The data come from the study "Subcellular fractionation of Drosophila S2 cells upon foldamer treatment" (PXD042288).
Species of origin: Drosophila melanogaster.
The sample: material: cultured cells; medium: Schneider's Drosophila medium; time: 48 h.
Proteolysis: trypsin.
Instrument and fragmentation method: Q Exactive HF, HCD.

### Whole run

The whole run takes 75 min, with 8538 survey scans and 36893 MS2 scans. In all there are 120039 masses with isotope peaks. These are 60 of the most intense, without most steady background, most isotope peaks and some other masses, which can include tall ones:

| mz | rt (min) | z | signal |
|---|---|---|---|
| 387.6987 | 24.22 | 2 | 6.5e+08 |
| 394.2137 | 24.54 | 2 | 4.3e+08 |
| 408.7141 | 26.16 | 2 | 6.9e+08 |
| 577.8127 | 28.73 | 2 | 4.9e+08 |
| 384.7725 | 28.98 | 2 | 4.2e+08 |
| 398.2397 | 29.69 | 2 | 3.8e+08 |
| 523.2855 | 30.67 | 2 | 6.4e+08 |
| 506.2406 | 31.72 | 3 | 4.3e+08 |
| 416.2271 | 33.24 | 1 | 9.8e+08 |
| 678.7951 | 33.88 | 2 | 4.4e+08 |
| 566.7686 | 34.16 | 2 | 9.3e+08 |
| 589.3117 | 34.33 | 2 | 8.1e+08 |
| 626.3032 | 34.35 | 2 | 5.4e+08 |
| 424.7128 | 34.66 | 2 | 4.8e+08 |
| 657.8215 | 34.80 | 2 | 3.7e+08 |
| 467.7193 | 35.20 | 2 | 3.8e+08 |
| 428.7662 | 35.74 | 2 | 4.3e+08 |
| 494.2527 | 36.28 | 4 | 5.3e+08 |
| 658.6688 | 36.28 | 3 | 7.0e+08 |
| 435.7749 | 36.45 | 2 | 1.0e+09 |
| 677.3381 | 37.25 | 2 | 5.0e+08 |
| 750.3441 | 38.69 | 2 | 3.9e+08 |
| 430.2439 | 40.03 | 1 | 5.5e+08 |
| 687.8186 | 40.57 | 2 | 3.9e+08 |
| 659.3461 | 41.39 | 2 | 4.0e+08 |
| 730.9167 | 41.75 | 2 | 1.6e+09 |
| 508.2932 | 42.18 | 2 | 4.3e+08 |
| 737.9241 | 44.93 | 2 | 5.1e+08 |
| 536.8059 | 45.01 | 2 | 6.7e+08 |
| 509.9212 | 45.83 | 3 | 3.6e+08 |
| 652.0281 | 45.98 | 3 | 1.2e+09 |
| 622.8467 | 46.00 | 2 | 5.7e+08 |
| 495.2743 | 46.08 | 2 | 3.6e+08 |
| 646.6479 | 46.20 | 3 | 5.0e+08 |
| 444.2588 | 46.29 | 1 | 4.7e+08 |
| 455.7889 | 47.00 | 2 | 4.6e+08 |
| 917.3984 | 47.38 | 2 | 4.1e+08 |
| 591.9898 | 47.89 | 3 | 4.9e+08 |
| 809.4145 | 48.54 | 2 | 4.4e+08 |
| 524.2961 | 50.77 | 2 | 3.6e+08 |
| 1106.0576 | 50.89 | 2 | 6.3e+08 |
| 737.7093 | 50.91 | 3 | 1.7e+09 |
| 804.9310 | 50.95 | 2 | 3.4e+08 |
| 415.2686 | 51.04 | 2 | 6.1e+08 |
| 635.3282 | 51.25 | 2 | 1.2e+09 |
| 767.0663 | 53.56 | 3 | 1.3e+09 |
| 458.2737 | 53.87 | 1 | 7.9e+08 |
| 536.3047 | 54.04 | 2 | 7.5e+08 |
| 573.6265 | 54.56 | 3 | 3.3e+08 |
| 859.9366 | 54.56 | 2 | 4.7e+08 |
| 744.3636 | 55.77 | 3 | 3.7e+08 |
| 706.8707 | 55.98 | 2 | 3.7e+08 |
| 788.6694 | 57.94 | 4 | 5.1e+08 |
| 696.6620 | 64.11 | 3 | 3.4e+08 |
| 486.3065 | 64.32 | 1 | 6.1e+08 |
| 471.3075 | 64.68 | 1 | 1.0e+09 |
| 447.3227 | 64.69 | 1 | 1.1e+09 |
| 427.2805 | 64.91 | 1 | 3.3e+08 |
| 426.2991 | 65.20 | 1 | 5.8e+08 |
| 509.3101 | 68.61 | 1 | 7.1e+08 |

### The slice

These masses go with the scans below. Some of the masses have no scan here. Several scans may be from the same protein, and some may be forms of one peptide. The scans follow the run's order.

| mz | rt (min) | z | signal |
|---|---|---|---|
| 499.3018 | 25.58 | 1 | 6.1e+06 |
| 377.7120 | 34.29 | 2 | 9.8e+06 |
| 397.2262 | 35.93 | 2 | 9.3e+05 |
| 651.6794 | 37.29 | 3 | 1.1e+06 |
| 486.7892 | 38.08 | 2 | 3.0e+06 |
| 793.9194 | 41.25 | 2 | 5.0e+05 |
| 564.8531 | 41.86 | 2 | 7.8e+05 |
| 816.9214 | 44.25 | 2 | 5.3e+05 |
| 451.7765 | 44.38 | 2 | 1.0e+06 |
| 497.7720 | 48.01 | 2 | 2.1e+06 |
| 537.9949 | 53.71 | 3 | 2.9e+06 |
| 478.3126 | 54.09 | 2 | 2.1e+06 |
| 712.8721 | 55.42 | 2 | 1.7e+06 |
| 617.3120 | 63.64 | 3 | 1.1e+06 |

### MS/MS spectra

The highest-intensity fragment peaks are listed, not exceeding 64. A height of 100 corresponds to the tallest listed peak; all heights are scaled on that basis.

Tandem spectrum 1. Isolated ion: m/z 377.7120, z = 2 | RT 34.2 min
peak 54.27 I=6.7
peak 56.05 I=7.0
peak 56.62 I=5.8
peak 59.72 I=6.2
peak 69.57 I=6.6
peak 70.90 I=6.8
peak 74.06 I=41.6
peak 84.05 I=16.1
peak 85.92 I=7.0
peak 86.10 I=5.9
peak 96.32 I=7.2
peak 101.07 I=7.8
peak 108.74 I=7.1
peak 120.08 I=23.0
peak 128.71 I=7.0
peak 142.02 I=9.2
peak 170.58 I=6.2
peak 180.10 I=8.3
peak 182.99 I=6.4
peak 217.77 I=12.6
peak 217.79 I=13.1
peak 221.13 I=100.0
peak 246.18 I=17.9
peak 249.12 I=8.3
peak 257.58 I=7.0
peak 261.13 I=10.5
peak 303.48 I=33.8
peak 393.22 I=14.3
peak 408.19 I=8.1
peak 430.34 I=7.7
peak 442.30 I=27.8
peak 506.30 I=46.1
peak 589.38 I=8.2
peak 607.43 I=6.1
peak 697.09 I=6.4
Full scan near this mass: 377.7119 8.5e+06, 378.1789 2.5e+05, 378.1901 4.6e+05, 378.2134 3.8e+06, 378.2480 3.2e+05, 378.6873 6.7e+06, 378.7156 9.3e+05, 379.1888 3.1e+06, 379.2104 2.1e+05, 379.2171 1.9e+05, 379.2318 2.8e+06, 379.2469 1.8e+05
Interpretation: unknown

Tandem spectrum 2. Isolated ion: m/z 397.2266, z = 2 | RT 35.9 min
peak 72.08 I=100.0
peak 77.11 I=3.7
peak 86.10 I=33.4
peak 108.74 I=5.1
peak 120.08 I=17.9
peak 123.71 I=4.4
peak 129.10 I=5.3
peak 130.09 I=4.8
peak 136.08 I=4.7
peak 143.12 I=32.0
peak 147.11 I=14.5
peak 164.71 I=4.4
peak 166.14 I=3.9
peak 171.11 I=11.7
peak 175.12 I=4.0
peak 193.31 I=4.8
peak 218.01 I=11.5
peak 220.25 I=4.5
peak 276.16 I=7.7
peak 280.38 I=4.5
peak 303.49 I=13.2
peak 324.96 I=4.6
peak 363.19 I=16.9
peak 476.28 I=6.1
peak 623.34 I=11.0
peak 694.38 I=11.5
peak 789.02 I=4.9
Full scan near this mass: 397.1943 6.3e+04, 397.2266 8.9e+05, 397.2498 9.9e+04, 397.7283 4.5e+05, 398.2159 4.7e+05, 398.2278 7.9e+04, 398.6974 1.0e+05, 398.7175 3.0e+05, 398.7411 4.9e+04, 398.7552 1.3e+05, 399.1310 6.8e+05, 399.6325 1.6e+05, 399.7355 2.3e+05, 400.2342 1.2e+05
Interpretation: VAFLSEK (0.99)
Peak identities:
peak 72.08 I=100.0 (immonium V)
peak 77.11 I=3.7 (unassigned)
peak 86.10 I=33.4 (immonium L/I)
peak 108.74 I=5.1 (unassigned)
peak 120.08 I=17.9 (immonium F)
peak 123.71 I=4.4 (unassigned)
peak 129.10 I=5.3 (y1-18)
peak 130.09 I=4.8 (y1-17)
peak 136.08 I=4.7 (unassigned)
peak 143.12 I=32.0 (a2)
peak 147.11 I=14.5 (y1)
peak 164.71 I=4.4 (unassigned)
peak 166.14 I=3.9 (unassigned)
peak 171.11 I=11.7 (b2)
peak 175.12 I=4.0 (unassigned)
peak 193.31 I=4.8 (unassigned)
peak 218.01 I=11.5 (unassigned)
peak 220.25 I=4.5 (unassigned)
peak 276.16 I=7.7 (y2)
peak 280.38 I=4.5 (unassigned)
peak 303.49 I=13.2 (unassigned)
peak 324.96 I=4.6 (unassigned)
peak 363.19 I=16.9 (y3)
peak 476.28 I=6.1 (y4)
peak 623.34 I=11.0 (y5)
peak 694.38 I=11.5 (y6)
peak 789.02 I=4.9 (unassigned)

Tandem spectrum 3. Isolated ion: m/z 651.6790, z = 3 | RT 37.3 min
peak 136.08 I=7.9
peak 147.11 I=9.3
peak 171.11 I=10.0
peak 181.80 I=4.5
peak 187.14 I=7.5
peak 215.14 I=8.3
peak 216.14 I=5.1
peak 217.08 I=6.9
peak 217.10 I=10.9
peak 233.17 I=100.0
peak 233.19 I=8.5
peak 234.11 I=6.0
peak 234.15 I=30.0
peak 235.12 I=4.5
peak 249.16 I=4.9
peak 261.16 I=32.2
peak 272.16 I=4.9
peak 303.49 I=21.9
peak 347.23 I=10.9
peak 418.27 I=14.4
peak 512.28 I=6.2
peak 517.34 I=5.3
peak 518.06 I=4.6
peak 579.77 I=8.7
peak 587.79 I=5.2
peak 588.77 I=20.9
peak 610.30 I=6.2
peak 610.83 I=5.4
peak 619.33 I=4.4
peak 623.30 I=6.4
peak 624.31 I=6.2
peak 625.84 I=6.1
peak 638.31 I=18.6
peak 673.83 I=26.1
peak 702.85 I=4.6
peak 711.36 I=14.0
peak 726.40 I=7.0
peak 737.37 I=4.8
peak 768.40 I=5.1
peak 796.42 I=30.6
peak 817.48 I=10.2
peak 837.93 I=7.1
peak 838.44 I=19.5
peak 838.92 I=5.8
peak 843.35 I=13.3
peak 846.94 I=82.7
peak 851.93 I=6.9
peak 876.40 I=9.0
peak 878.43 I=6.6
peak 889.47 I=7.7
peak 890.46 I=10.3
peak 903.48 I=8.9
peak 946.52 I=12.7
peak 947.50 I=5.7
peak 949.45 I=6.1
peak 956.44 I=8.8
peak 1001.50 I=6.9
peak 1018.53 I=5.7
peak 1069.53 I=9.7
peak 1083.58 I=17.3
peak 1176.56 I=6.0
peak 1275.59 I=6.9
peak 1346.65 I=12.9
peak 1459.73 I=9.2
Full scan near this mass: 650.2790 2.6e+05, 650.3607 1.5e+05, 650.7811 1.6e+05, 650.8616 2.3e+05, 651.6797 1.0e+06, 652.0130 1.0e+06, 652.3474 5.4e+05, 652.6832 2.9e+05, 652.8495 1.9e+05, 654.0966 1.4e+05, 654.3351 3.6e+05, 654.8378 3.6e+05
Interpretation: FLTGLSNHHEATQVAISK (0.99)
Peak identities:
peak 136.08 I=7.9 (unassigned)
peak 147.11 I=9.3 (y1)
peak 171.11 I=10.0 (int(GL))
peak 181.80 I=4.5 (unassigned)
peak 187.14 I=7.5 (int(LT-28))
peak 215.14 I=8.3 (int(LT))
peak 216.14 I=5.1 (y2-18)
peak 217.08 I=6.9 (unassigned)
peak 217.10 I=10.9 (unassigned)
peak 233.17 I=100.0 (a2)
peak 233.19 I=8.5 (unassigned)
peak 234.11 I=6.0 (unassigned)
peak 234.15 I=30.0 (y2)
peak 235.12 I=4.5 (unassigned)
peak 249.16 I=4.9 (unassigned)
peak 261.16 I=32.2 (b2)
peak 272.16 I=4.9 (int(LTG))
peak 303.49 I=21.9 (unassigned)
peak 347.23 I=10.9 (y3)
peak 418.27 I=14.4 (y4)
peak 512.28 I=6.2 (unassigned)
peak 517.34 I=5.3 (y5)
peak 518.06 I=4.6 (unassigned)
peak 579.77 I=8.7 (unassigned)
peak 587.79 I=5.2 (unassigned)
peak 588.77 I=20.9 (unassigned)
peak 610.30 I=6.2 (unassigned)
peak 610.83 I=5.4 (y11^2)
peak 619.33 I=4.4 (unassigned)
peak 623.30 I=6.4 (unassigned)
peak 624.31 I=6.2 (unassigned)
peak 625.84 I=6.1 (unassigned)
peak 638.31 I=18.6 (unassigned)
peak 673.83 I=26.1 (unassigned)
peak 702.85 I=4.6 (y13-17^2)
peak 711.36 I=14.0 (y13^2)
peak 726.40 I=7.0 (unassigned)
peak 737.37 I=4.8 (unassigned)
peak 768.40 I=5.1 (unassigned)
peak 796.42 I=30.6 (y15^2)
peak 817.48 I=10.2 (y8)
peak 837.93 I=7.1 (y16-18^2)
peak 838.44 I=19.5 (unassigned)
peak 838.92 I=5.8 (unassigned)
peak 843.35 I=13.3 (unassigned)
peak 846.94 I=82.7 (y16^2)
peak 851.93 I=6.9 (b16-17^2)
peak 876.40 I=9.0 (unassigned)
peak 878.43 I=6.6 (unassigned)
peak 889.47 I=7.7 (unassigned)
peak 890.46 I=10.3 (unassigned)
peak 903.48 I=8.9 (y17^2)
peak 946.52 I=12.7 (y9)
peak 947.50 I=5.7 (unassigned)
peak 949.45 I=6.1 (unassigned)
peak 956.44 I=8.8 (unassigned)
peak 1001.50 I=6.9 (unassigned)
peak 1018.53 I=5.7 (unassigned)
peak 1069.53 I=9.7 (unassigned)
peak 1083.58 I=17.3 (y10)
peak 1176.56 I=6.0 (unassigned)
peak 1275.59 I=6.9 (unassigned)
peak 1346.65 I=12.9 (unassigned)
peak 1459.73 I=9.2 (unassigned)

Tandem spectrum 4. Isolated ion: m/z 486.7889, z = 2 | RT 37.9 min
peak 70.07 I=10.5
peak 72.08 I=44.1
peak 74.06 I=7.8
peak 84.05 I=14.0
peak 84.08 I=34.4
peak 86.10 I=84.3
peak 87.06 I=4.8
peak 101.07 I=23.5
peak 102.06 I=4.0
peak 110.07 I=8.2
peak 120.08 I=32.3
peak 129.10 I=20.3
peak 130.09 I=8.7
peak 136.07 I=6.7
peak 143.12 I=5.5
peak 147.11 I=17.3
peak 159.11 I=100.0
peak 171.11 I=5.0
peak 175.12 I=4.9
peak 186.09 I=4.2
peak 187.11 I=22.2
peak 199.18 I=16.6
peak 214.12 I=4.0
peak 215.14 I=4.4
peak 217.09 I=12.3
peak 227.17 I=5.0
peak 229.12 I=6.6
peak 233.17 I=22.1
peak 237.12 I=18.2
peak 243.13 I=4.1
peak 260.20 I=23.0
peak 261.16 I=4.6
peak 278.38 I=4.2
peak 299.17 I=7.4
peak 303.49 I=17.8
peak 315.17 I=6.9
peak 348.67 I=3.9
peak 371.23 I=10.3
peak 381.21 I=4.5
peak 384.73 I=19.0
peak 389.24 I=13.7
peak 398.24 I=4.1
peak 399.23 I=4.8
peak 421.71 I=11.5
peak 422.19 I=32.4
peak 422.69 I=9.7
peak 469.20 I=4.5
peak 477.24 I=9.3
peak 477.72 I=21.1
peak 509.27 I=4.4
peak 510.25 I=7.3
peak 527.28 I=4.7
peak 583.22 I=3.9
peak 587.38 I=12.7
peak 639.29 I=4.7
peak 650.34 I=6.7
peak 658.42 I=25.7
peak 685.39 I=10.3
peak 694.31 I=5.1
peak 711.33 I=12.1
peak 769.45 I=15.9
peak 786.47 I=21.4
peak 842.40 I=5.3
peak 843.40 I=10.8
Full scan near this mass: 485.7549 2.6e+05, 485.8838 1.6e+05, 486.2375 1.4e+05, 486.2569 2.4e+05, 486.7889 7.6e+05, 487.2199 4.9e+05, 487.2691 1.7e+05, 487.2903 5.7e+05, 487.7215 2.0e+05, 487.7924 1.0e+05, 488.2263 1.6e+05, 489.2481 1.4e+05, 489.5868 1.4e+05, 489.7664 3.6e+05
Interpretation: SVQAVVELK (0.99)
Peak identities:
peak 70.07 I=10.5 (unassigned)
peak 72.08 I=44.1 (immonium V)
peak 74.06 I=7.8 (unassigned)
peak 84.05 I=14.0 (immonium E-18)
peak 84.08 I=34.4 (immonium K-17)
peak 86.10 I=84.3 (immonium L/I)
peak 87.06 I=4.8 (unassigned)
peak 101.07 I=23.5 (immonium Q)
peak 102.06 I=4.0 (immonium E)
peak 110.07 I=8.2 (unassigned)
peak 120.08 I=32.3 (unassigned)
peak 129.10 I=20.3 (y1-18)
peak 130.09 I=8.7 (y1-17)
peak 136.07 I=6.7 (unassigned)
peak 143.12 I=5.5 (int(AV-28))
peak 147.11 I=17.3 (y1)
peak 159.11 I=100.0 (a2)
peak 171.11 I=5.0 (int(AV))
peak 175.12 I=4.9 (unassigned)
peak 186.09 I=4.2 (unassigned)
peak 187.11 I=22.2 (b2)
peak 199.18 I=16.6 (unassigned)
peak 214.12 I=4.0 (unassigned)
peak 215.14 I=4.4 (int(EL-28))
peak 217.09 I=12.3 (unassigned)
peak 227.17 I=5.0 (unassigned)
peak 229.12 I=6.6 (int(VE))
peak 233.17 I=22.1 (unassigned)
peak 237.12 I=18.2 (unassigned)
peak 243.13 I=4.1 (int(EL))
peak 260.20 I=23.0 (y2)
peak 261.16 I=4.6 (unassigned)
peak 278.38 I=4.2 (unassigned)
peak 299.17 I=7.4 (int(VQA))
peak 303.49 I=17.8 (unassigned)
peak 315.17 I=6.9 (b3)
peak 348.67 I=3.9 (unassigned)
peak 371.23 I=10.3 (y3-18)
peak 381.21 I=4.5 (unassigned)
peak 384.73 I=19.0 (y7-18^2)
peak 389.24 I=13.7 (y3)
peak 398.24 I=4.1 (int(VQAV))
peak 399.23 I=4.8 (unassigned)
peak 421.71 I=11.5 (unassigned)
peak 422.19 I=32.4 (unassigned)
peak 422.69 I=9.7 (unassigned)
peak 469.20 I=4.5 (unassigned)
peak 477.24 I=9.3 (unassigned)
peak 477.72 I=21.1 (unassigned)
peak 509.27 I=4.4 (unassigned)
peak 510.25 I=7.3 (unassigned)
peak 527.28 I=4.7 (unassigned)
peak 583.22 I=3.9 (unassigned)
peak 587.38 I=12.7 (y5)
peak 639.29 I=4.7 (unassigned)
peak 650.34 I=6.7 (unassigned)
peak 658.42 I=25.7 (y6)
peak 685.39 I=10.3 (unassigned)
peak 694.31 I=5.1 (unassigned)
peak 711.33 I=12.1 (unassigned)
peak 769.45 I=15.9 (y7-17)
peak 786.47 I=21.4 (y7)
peak 842.40 I=5.3 (unassigned)
peak 843.40 I=10.8 (unassigned)

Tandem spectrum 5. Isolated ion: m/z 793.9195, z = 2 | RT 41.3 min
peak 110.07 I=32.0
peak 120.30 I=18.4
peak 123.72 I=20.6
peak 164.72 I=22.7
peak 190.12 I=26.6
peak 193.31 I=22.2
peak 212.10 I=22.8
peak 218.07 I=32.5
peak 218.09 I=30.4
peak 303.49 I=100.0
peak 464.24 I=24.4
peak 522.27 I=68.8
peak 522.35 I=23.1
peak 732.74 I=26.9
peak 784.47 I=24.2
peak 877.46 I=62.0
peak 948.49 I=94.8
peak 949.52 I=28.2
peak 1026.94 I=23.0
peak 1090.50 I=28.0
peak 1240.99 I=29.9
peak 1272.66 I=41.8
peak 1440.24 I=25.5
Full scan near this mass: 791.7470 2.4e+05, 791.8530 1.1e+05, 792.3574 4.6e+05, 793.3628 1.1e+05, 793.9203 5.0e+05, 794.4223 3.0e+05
Interpretation: LSNPNIAGQAVPYSR (0.90)
Peak identities:
peak 110.07 I=32.0 (unassigned)
peak 120.30 I=18.4 (unassigned)
peak 123.72 I=20.6 (unassigned)
peak 164.72 I=22.7 (unassigned)
peak 190.12 I=26.6 (unassigned)
peak 193.31 I=22.2 (unassigned)
peak 212.10 I=22.8 (unassigned)
peak 218.07 I=32.5 (unassigned)
peak 218.09 I=30.4 (unassigned)
peak 303.49 I=100.0 (unassigned)
peak 464.24 I=24.4 (unassigned)
peak 522.27 I=68.8 (y4)
peak 522.35 I=23.1 (unassigned)
peak 732.74 I=26.9 (unassigned)
peak 784.47 I=24.2 (unassigned)
peak 877.46 I=62.0 (y8)
peak 948.49 I=94.8 (y9)
peak 949.52 I=28.2 (unassigned)
peak 1026.94 I=23.0 (unassigned)
peak 1090.50 I=28.0 (unassigned)
peak 1240.99 I=29.9 (unassigned)
peak 1272.66 I=41.8 (y12)
peak 1440.24 I=25.5 (unassigned)

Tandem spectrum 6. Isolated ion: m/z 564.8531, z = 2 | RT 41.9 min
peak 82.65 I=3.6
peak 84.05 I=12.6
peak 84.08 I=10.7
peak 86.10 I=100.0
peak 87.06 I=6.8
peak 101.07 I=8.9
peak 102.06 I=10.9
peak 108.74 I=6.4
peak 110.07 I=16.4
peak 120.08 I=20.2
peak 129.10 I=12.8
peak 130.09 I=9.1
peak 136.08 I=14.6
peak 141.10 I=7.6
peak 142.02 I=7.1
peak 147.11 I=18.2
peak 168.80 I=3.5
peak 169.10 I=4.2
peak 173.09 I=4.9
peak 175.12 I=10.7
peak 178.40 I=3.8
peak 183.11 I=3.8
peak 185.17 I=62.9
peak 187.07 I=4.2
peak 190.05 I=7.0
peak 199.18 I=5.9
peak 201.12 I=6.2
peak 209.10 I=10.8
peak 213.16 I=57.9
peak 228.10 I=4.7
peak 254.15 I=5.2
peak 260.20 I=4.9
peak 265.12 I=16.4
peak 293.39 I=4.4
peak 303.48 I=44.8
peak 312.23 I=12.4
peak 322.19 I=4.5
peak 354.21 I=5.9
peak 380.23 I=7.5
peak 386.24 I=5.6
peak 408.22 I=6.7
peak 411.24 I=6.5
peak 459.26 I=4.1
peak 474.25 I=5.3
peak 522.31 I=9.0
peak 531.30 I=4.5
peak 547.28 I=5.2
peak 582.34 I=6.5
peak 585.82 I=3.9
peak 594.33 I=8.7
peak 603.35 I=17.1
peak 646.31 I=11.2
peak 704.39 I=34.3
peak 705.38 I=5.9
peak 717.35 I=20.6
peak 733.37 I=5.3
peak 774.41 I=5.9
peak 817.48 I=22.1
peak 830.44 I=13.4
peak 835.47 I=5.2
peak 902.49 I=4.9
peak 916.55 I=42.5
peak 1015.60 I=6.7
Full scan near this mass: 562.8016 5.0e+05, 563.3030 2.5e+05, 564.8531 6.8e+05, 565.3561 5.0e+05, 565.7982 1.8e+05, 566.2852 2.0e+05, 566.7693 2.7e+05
Interpretation: IVVLTGQSLAK (0.95)
Peak identities:
peak 82.65 I=3.6 (unassigned)
peak 84.05 I=12.6 (immonium Q-17)
peak 84.08 I=10.7 (immonium K-17)
peak 86.10 I=100.0 (immonium L/I)
peak 87.06 I=6.8 (unassigned)
peak 101.07 I=8.9 (immonium Q)
peak 102.06 I=10.9 (unassigned)
peak 108.74 I=6.4 (unassigned)
peak 110.07 I=16.4 (unassigned)
peak 120.08 I=20.2 (unassigned)
peak 129.10 I=12.8 (y1-18)
peak 130.09 I=9.1 (y1-17)
peak 136.08 I=14.6 (unassigned)
peak 141.10 I=7.6 (unassigned)
peak 142.02 I=7.1 (unassigned)
peak 147.11 I=18.2 (y1)
peak 168.80 I=3.5 (unassigned)
peak 169.10 I=4.2 (unassigned)
peak 173.09 I=4.9 (unassigned)
peak 175.12 I=10.7 (unassigned)
peak 178.40 I=3.8 (unassigned)
peak 183.11 I=3.8 (unassigned)
peak 185.17 I=62.9 (a2)
peak 187.07 I=4.2 (unassigned)
peak 190.05 I=7.0 (unassigned)
peak 199.18 I=5.9 (unassigned)
peak 201.12 I=6.2 (y2-17)
peak 209.10 I=10.8 (unassigned)
peak 213.16 I=57.9 (b2)
peak 228.10 I=4.7 (unassigned)
peak 254.15 I=5.2 (unassigned)
peak 260.20 I=4.9 (unassigned)
peak 265.12 I=16.4 (unassigned)
peak 293.39 I=4.4 (unassigned)
peak 303.48 I=44.8 (unassigned)
peak 312.23 I=12.4 (b3)
peak 322.19 I=4.5 (unassigned)
peak 354.21 I=5.9 (unassigned)
peak 380.23 I=7.5 (unassigned)
peak 386.24 I=5.6 (unassigned)
peak 408.22 I=6.7 (unassigned)
peak 411.24 I=6.5 (unassigned)
peak 459.26 I=4.1 (unassigned)
peak 474.25 I=5.3 (unassigned)
peak 522.31 I=9.0 (unassigned)
peak 531.30 I=4.5 (unassigned)
peak 547.28 I=5.2 (unassigned)
peak 582.34 I=6.5 (unassigned)
peak 585.82 I=3.9 (unassigned)
peak 594.33 I=8.7 (unassigned)
peak 603.35 I=17.1 (y6)
peak 646.31 I=11.2 (unassigned)
peak 704.39 I=34.3 (y7)
peak 705.38 I=5.9 (unassigned)
peak 717.35 I=20.6 (unassigned)
peak 733.37 I=5.3 (unassigned)
peak 774.41 I=5.9 (unassigned)
peak 817.48 I=22.1 (y8)
peak 830.44 I=13.4 (unassigned)
peak 835.47 I=5.2 (unassigned)
peak 902.49 I=4.9 (unassigned)
peak 916.55 I=42.5 (y9)
peak 1015.60 I=6.7 (unassigned)

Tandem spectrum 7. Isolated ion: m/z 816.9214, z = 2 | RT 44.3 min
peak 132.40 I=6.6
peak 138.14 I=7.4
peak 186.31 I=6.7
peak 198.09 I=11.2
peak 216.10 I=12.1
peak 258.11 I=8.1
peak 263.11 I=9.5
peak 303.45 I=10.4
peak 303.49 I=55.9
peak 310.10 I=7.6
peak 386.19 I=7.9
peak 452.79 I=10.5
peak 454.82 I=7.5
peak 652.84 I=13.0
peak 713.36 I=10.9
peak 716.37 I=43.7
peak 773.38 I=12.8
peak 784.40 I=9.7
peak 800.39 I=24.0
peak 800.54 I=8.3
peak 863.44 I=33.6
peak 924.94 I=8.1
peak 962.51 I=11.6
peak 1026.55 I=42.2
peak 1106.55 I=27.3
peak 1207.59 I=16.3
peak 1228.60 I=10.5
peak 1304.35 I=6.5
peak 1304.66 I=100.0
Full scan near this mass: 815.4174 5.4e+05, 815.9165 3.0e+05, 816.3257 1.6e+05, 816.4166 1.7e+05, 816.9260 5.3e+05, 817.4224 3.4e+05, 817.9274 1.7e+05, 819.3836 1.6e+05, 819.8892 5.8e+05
Interpretation: GGTLPTGSVFPTSQQR (0.90)
Peak identities:
peak 132.40 I=6.6 (unassigned)
peak 138.14 I=7.4 (unassigned)
peak 186.31 I=6.7 (unassigned)
peak 198.09 I=11.2 (b3-18)
peak 216.10 I=12.1 (b3)
peak 258.11 I=8.1 (unassigned)
peak 263.11 I=9.5 (unassigned)
peak 303.45 I=10.4 (unassigned)
peak 303.49 I=55.9 (unassigned)
peak 310.10 I=7.6 (unassigned)
peak 386.19 I=7.9 (unassigned)
peak 452.79 I=10.5 (unassigned)
peak 454.82 I=7.5 (unassigned)
peak 652.84 I=13.0 (y12^2)
peak 713.36 I=10.9 (unassigned)
peak 716.37 I=43.7 (y6)
peak 773.38 I=12.8 (unassigned)
peak 784.40 I=9.7 (unassigned)
peak 800.39 I=24.0 (unassigned)
peak 800.54 I=8.3 (unassigned)
peak 863.44 I=33.6 (y7)
peak 924.94 I=8.1 (unassigned)
peak 962.51 I=11.6 (y8)
peak 1026.55 I=42.2 (unassigned)
peak 1106.55 I=27.3 (y10)
peak 1207.59 I=16.3 (y11)
peak 1228.60 I=10.5 (unassigned)
peak 1304.35 I=6.5 (unassigned)
peak 1304.66 I=100.0 (y12)

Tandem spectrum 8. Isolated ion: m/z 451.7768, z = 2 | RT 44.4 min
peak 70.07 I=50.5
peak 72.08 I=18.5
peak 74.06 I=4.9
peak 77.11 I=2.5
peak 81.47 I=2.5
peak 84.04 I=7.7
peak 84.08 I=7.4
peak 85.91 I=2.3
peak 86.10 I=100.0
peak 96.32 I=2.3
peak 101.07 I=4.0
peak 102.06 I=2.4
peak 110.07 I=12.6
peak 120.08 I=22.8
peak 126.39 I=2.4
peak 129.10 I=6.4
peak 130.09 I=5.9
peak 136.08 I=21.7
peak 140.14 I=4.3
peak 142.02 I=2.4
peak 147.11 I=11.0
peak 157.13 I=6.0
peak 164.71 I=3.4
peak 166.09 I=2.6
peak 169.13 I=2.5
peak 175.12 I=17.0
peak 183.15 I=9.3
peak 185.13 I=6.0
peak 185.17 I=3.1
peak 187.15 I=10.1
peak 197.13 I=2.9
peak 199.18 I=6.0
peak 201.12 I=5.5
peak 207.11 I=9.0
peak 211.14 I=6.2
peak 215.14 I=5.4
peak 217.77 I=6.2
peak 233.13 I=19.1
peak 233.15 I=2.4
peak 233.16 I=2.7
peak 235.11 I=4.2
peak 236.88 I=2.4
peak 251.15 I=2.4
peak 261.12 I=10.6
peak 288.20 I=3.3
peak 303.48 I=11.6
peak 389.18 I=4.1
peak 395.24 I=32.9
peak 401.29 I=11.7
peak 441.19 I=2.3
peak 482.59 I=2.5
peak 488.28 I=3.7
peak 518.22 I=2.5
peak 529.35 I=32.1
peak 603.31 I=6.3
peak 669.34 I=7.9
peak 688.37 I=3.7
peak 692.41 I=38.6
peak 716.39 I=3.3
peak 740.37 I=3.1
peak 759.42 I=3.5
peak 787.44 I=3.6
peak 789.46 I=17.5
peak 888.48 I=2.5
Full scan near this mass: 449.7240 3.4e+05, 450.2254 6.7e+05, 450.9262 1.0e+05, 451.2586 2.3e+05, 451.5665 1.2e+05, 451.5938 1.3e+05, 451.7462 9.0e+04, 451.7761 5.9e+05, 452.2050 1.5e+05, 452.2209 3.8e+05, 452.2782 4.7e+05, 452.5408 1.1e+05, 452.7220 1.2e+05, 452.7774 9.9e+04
Interpretation: LPYQILR (0.99)
Peak identities:
peak 70.07 I=50.5 (immonium P)
peak 72.08 I=18.5 (unassigned)
peak 74.06 I=4.9 (unassigned)
peak 77.11 I=2.5 (unassigned)
peak 81.47 I=2.5 (unassigned)
peak 84.04 I=7.7 (immonium Q-17)
peak 84.08 I=7.4 (unassigned)
peak 85.91 I=2.3 (unassigned)
peak 86.10 I=100.0 (immonium L/I)
peak 96.32 I=2.3 (unassigned)
peak 101.07 I=4.0 (immonium Q)
peak 102.06 I=2.4 (unassigned)
peak 110.07 I=12.6 (unassigned)
peak 120.08 I=22.8 (unassigned)
peak 126.39 I=2.4 (unassigned)
peak 129.10 I=6.4 (unassigned)
peak 130.09 I=5.9 (unassigned)
peak 136.08 I=21.7 (immonium Y)
peak 140.14 I=4.3 (unassigned)
peak 142.02 I=2.4 (unassigned)
peak 147.11 I=11.0 (unassigned)
peak 157.13 I=6.0 (unassigned)
peak 164.71 I=3.4 (unassigned)
peak 166.09 I=2.6 (unassigned)
peak 169.13 I=2.5 (unassigned)
peak 175.12 I=17.0 (y1)
peak 183.15 I=9.3 (a2)
peak 185.13 I=6.0 (unassigned)
peak 185.17 I=3.1 (unassigned)
peak 187.15 I=10.1 (unassigned)
peak 197.13 I=2.9 (unassigned)
peak 199.18 I=6.0 (unassigned)
peak 201.12 I=5.5 (unassigned)
peak 207.11 I=9.0 (unassigned)
peak 211.14 I=6.2 (b2)
peak 215.14 I=5.4 (unassigned)
peak 217.77 I=6.2 (unassigned)
peak 233.13 I=19.1 (int(PY-28))
peak 233.15 I=2.4 (unassigned)
peak 233.16 I=2.7 (unassigned)
peak 235.11 I=4.2 (unassigned)
peak 236.88 I=2.4 (unassigned)
peak 251.15 I=2.4 (unassigned)
peak 261.12 I=10.6 (int(PY))
peak 288.20 I=3.3 (y2)
peak 303.48 I=11.6 (unassigned)
peak 389.18 I=4.1 (int(PYQ))
peak 395.24 I=32.9 (y6^2)
peak 401.29 I=11.7 (y3)
peak 441.19 I=2.3 (unassigned)
peak 482.59 I=2.5 (unassigned)
peak 488.28 I=3.7 (unassigned)
peak 518.22 I=2.5 (unassigned)
peak 529.35 I=32.1 (y4)
peak 603.31 I=6.3 (unassigned)
peak 669.34 I=7.9 (unassigned)
peak 688.37 I=3.7 (unassigned)
peak 692.41 I=38.6 (y5)
peak 716.39 I=3.3 (unassigned)
peak 740.37 I=3.1 (unassigned)
peak 759.42 I=3.5 (unassigned)
peak 787.44 I=3.6 (unassigned)
peak 789.46 I=17.5 (y6)
peak 888.48 I=2.5 (unassigned)

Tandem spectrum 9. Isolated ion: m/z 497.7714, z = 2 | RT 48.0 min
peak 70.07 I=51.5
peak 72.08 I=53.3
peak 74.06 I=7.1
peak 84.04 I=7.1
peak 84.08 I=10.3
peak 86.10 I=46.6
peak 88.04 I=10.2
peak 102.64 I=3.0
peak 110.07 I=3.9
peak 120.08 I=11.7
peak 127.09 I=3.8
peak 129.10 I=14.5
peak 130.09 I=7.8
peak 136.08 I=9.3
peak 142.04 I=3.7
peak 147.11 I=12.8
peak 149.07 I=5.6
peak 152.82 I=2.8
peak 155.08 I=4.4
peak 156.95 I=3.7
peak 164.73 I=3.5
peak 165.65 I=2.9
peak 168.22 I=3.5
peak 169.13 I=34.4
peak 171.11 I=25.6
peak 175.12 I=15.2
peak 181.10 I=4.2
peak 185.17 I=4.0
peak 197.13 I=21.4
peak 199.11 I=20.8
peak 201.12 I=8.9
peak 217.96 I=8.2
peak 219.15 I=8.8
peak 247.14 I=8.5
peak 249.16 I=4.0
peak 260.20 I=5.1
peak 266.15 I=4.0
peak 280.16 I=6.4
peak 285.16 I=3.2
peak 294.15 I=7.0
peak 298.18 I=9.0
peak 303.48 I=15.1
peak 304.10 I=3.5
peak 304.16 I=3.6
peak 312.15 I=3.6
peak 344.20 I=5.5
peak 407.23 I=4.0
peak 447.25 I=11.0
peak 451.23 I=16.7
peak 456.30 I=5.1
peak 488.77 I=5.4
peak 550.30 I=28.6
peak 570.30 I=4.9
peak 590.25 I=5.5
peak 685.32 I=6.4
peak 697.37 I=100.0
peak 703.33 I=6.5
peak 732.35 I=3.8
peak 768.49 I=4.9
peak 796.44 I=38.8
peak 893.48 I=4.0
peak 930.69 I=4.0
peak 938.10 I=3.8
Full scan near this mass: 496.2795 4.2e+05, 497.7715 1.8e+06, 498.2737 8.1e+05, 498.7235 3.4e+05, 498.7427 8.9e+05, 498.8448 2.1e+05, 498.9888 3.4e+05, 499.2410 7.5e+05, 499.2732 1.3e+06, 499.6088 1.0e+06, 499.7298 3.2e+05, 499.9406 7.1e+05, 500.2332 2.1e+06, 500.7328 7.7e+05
Interpretation: TPVFVFER (0.99)
Peak identities:
peak 70.07 I=51.5 (immonium P)
peak 72.08 I=53.3 (immonium V)
peak 74.06 I=7.1 (a1)
peak 84.04 I=7.1 (immonium E-18)
peak 84.08 I=10.3 (unassigned)
peak 86.10 I=46.6 (unassigned)
peak 88.04 I=10.2 (unassigned)
peak 102.64 I=3.0 (unassigned)
peak 110.07 I=3.9 (unassigned)
peak 120.08 I=11.7 (immonium F)
peak 127.09 I=3.8 (unassigned)
peak 129.10 I=14.5 (unassigned)
peak 130.09 I=7.8 (unassigned)
peak 136.08 I=9.3 (unassigned)
peak 142.04 I=3.7 (unassigned)
peak 147.11 I=12.8 (unassigned)
peak 149.07 I=5.6 (unassigned)
peak 152.82 I=2.8 (unassigned)
peak 155.08 I=4.4 (unassigned)
peak 156.95 I=3.7 (unassigned)
peak 164.73 I=3.5 (unassigned)
peak 165.65 I=2.9 (unassigned)
peak 168.22 I=3.5 (unassigned)
peak 169.13 I=34.4 (int(PV-28))
peak 171.11 I=25.6 (a2)
peak 175.12 I=15.2 (y1)
peak 181.10 I=4.2 (b2-18)
peak 185.17 I=4.0 (unassigned)
peak 197.13 I=21.4 (int(PV))
peak 199.11 I=20.8 (b2)
peak 201.12 I=8.9 (unassigned)
peak 217.96 I=8.2 (unassigned)
peak 219.15 I=8.8 (int(VF-28))
peak 247.14 I=8.5 (int(VF))
peak 249.16 I=4.0 (unassigned)
peak 260.20 I=5.1 (unassigned)
peak 266.15 I=4.0 (unassigned)
peak 280.16 I=6.4 (b3-18)
peak 285.16 I=3.2 (unassigned)
peak 294.15 I=7.0 (unassigned)
peak 298.18 I=9.0 (b3)
peak 303.48 I=15.1 (unassigned)
peak 304.10 I=3.5 (unassigned)
peak 304.16 I=3.6 (y2)
peak 312.15 I=3.6 (unassigned)
peak 344.20 I=5.5 (int(PVF))
peak 407.23 I=4.0 (unassigned)
peak 447.25 I=11.0 (y7^2)
peak 451.23 I=16.7 (y3)
peak 456.30 I=5.1 (unassigned)
peak 488.77 I=5.4 (p-18^2)
peak 550.30 I=28.6 (y4)
peak 570.30 I=4.9 (unassigned)
peak 590.25 I=5.5 (unassigned)
peak 685.32 I=6.4 (unassigned)
peak 697.37 I=100.0 (y5)
peak 703.33 I=6.5 (unassigned)
peak 732.35 I=3.8 (unassigned)
peak 768.49 I=4.9 (unassigned)
peak 796.44 I=38.8 (y6)
peak 893.48 I=4.0 (unassigned)
peak 930.69 I=4.0 (unassigned)
peak 938.10 I=3.8 (unassigned)

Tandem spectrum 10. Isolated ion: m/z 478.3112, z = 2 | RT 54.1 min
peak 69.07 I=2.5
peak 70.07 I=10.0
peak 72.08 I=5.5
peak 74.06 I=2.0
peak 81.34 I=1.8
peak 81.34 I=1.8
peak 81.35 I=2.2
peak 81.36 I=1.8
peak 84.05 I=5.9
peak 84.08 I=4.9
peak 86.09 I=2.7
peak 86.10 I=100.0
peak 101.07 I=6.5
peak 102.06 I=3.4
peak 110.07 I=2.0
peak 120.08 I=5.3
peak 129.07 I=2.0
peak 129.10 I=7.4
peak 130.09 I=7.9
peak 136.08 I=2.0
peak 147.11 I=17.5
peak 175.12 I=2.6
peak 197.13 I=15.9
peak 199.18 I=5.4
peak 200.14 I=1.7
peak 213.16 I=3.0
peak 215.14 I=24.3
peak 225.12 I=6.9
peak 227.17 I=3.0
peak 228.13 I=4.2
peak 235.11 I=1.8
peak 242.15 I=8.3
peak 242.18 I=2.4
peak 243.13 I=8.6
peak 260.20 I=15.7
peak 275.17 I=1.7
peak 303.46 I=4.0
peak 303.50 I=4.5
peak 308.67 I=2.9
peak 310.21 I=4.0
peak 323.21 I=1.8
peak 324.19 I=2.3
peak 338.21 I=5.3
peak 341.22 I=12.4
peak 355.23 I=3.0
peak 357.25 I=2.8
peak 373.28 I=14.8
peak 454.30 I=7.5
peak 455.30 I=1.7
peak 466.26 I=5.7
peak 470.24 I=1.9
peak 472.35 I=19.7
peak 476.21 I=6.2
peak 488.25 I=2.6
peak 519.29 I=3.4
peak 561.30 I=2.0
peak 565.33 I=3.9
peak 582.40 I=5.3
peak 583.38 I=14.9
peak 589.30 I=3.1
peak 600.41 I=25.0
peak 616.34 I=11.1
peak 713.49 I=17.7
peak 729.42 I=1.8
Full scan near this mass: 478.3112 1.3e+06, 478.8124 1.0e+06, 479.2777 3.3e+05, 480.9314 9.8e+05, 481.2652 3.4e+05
Interpretation: ELIQVLLK (0.99)
Peak identities:
peak 69.07 I=2.5 (unassigned)
peak 70.07 I=10.0 (unassigned)
peak 72.08 I=5.5 (immonium V)
peak 74.06 I=2.0 (unassigned)
peak 81.34 I=1.8 (unassigned)
peak 81.34 I=1.8 (unassigned)
peak 81.35 I=2.2 (unassigned)
peak 81.36 I=1.8 (unassigned)
peak 84.05 I=5.9 (immonium E-18)
peak 84.08 I=4.9 (immonium K-17)
peak 86.09 I=2.7 (unassigned)
peak 86.10 I=100.0 (immonium L/I)
peak 101.07 I=6.5 (immonium Q)
peak 102.06 I=3.4 (a1)
peak 110.07 I=2.0 (unassigned)
peak 120.08 I=5.3 (unassigned)
peak 129.07 I=2.0 (unassigned)
peak 129.10 I=7.4 (y1-18)
peak 130.09 I=7.9 (y1-17)
peak 136.08 I=2.0 (unassigned)
peak 147.11 I=17.5 (y1)
peak 175.12 I=2.6 (unassigned)
peak 197.13 I=15.9 (unassigned)
peak 199.18 I=5.4 (int(LI-28))
peak 200.14 I=1.7 (int(QV-28))
peak 213.16 I=3.0 (int(VL))
peak 215.14 I=24.3 (a2)
peak 225.12 I=6.9 (b2-18)
peak 227.17 I=3.0 (int(LI))
peak 228.13 I=4.2 (int(QV))
peak 235.11 I=1.8 (unassigned)
peak 242.15 I=8.3 (int(IQ))
peak 242.18 I=2.4 (unassigned)
peak 243.13 I=8.6 (b2)
peak 260.20 I=15.7 (y2)
peak 275.17 I=1.7 (unassigned)
peak 303.46 I=4.0 (unassigned)
peak 303.50 I=4.5 (unassigned)
peak 308.67 I=2.9 (unassigned)
peak 310.21 I=4.0 (unassigned)
peak 323.21 I=1.8 (unassigned)
peak 324.19 I=2.3 (unassigned)
peak 338.21 I=5.3 (b3-18)
peak 341.22 I=12.4 (int(IQV))
peak 355.23 I=3.0 (int(LIQ))
peak 357.25 I=2.8 (y6^2)
peak 373.28 I=14.8 (y3)
peak 454.30 I=7.5 (int(LIQV))
peak 455.30 I=1.7 (unassigned)
peak 466.26 I=5.7 (b4-18)
peak 470.24 I=1.9 (unassigned)
peak 472.35 I=19.7 (y4)
peak 476.21 I=6.2 (unassigned)
peak 488.25 I=2.6 (unassigned)
peak 519.29 I=3.4 (unassigned)
peak 561.30 I=2.0 (unassigned)
peak 565.33 I=3.9 (b5-18)
peak 582.40 I=5.3 (unassigned)
peak 583.38 I=14.9 (y5-17)
peak 589.30 I=3.1 (unassigned)
peak 600.41 I=25.0 (y5)
peak 616.34 I=11.1 (unassigned)
peak 713.49 I=17.7 (y6)
peak 729.42 I=1.8 (unassigned)
Probably co-isolated: ISQM[Oxidation]LILPPFQK [z=3] - 476.21 = b4, 519.29 = y4, 589.30 = b5, 616.34 = y5

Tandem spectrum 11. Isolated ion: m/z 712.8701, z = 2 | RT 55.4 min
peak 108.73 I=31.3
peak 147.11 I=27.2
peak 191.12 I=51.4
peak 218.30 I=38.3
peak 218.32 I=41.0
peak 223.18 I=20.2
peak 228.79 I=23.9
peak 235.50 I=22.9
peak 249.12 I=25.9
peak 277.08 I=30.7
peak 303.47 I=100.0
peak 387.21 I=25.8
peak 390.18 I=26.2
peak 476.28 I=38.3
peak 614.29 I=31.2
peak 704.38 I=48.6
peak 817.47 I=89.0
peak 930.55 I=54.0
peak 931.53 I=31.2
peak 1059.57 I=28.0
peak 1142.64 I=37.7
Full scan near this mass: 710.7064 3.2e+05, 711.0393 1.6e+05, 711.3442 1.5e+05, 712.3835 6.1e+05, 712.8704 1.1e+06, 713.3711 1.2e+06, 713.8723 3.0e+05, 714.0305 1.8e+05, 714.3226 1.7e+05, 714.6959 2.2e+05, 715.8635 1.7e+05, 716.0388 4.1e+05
Interpretation: AFM[Oxidation]EILIDTVEK (0.90)
Peak identities:
peak 108.73 I=31.3 (unassigned)
peak 147.11 I=27.2 (y1)
peak 191.12 I=51.4 (a2)
peak 218.30 I=38.3 (unassigned)
peak 218.32 I=41.0 (unassigned)
peak 223.18 I=20.2 (unassigned)
peak 228.79 I=23.9 (unassigned)
peak 235.50 I=22.9 (unassigned)
peak 249.12 I=25.9 (unassigned)
peak 277.08 I=30.7 (unassigned)
peak 303.47 I=100.0 (unassigned)
peak 387.21 I=25.8 (unassigned)
peak 390.18 I=26.2 (unassigned)
peak 476.28 I=38.3 (y4)
peak 614.29 I=31.2 (unassigned)
peak 704.38 I=48.6 (y6)
peak 817.47 I=89.0 (y7)
peak 930.55 I=54.0 (y8)
peak 931.53 I=31.2 (unassigned)
peak 1059.57 I=28.0 (unassigned)
peak 1142.64 I=37.7 (y10-64)

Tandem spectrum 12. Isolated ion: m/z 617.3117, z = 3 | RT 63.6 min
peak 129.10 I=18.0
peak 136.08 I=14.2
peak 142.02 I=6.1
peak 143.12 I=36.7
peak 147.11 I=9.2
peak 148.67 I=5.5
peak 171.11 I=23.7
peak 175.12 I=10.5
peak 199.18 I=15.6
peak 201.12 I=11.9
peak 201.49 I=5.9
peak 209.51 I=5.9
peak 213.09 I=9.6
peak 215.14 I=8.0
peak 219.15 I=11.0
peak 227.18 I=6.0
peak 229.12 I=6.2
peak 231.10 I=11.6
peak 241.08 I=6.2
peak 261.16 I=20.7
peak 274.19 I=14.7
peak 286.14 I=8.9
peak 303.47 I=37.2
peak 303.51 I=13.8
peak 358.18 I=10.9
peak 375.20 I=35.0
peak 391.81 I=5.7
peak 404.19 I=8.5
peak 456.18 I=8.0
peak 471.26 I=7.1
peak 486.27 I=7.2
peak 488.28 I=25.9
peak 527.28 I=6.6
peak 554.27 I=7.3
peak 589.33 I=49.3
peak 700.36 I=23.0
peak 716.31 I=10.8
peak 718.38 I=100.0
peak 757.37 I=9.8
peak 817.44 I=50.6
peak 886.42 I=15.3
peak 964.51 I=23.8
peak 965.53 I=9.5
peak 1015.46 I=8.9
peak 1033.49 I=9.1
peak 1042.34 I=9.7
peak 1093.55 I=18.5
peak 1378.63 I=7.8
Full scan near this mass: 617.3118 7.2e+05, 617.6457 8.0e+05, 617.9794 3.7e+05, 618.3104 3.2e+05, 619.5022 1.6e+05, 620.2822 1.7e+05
Interpretation: GLLGDATEEFVETLNNK (0.99)
Peak identities:
peak 129.10 I=18.0 (y1-18)
peak 136.08 I=14.2 (unassigned)
peak 142.02 I=6.1 (unassigned)
peak 143.12 I=36.7 (a2)
peak 147.11 I=9.2 (y1)
peak 148.67 I=5.5 (unassigned)
peak 171.11 I=23.7 (b2)
peak 175.12 I=10.5 (unassigned)
peak 199.18 I=15.6 (int(LL-28))
peak 201.12 I=11.9 (int(VE-28))
peak 201.49 I=5.9 (unassigned)
peak 209.51 I=5.9 (unassigned)
peak 213.09 I=9.6 (int(TE-18))
peak 215.14 I=8.0 (int(TL))
peak 219.15 I=11.0 (unassigned)
peak 227.18 I=6.0 (int(LL))
peak 229.12 I=6.2 (int(VE))
peak 231.10 I=11.6 (int(TE))
peak 241.08 I=6.2 (unassigned)
peak 261.16 I=20.7 (y2)
peak 274.19 I=14.7 (unassigned)
peak 286.14 I=8.9 (unassigned)
peak 303.47 I=37.2 (unassigned)
peak 303.51 I=13.8 (unassigned)
peak 358.18 I=10.9 (y3-17)
peak 375.20 I=35.0 (y3)
peak 391.81 I=5.7 (unassigned)
peak 404.19 I=8.5 (unassigned)
peak 456.18 I=8.0 (unassigned)
peak 471.26 I=7.1 (y4-17)
peak 486.27 I=7.2 (unassigned)
peak 488.28 I=25.9 (y4)
peak 527.28 I=6.6 (b6)
peak 554.27 I=7.3 (unassigned)
peak 589.33 I=49.3 (y5)
peak 700.36 I=23.0 (y6-18)
peak 716.31 I=10.8 (unassigned)
peak 718.38 I=100.0 (y6)
peak 757.37 I=9.8 (b8)
peak 817.44 I=50.6 (y7)
peak 886.42 I=15.3 (b9)
peak 964.51 I=23.8 (y8)
peak 965.53 I=9.5 (unassigned)
peak 1015.46 I=8.9 (b10-18)
peak 1033.49 I=9.1 (b10)
peak 1042.34 I=9.7 (unassigned)
peak 1093.55 I=18.5 (y9)
peak 1378.63 I=7.8 (unassigned)

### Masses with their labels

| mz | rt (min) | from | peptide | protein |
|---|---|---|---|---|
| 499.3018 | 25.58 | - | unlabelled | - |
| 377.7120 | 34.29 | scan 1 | unlabelled | - |
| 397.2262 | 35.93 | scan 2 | VAFLSEK | poe |
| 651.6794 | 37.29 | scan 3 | FLTGLSNHHEATQVAISK | poe |
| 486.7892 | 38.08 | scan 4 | SVQAVVELK | poe |
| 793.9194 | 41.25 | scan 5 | LSNPNIAGQAVPYSR | Nedd4 |
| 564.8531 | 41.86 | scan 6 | IVVLTGQSLAK | Nedd4 |
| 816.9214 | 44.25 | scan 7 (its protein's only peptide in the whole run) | GGTLPTGSVFPTSQQR | FI19011p1 (Q8IR72) (rests on one peptide) |
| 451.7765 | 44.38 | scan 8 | LPYQILR | poe |
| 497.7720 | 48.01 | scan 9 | TPVFVFER | poe |
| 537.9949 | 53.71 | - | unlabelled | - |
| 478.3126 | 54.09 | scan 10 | ELIQVLLK | poe |
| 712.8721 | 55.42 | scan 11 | AFM[Oxidation]EILIDTVEK | poe |
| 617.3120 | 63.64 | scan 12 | GLLGDATEEFVETLNNK | poe |

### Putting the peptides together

- Scans 2, 3, 4, 8, 9, 10, 11 and 12: 8 peptides of Protein purity of essence (poe, Q9VLT5). These scans cover residues 3319-3325, 3731-3739, 4223-4229, 4434-4445, 4453-4460, 4573-4589, 4630-4637 and 4853-4870 of its 5322 residues.
- Scans 5 and 6: 2 peptides of E3 ubiquitin-protein ligase Nedd-4 (Nedd4, Q9VVI3). These scans cover residues 74-84 and 613-627 of its 1007 residues.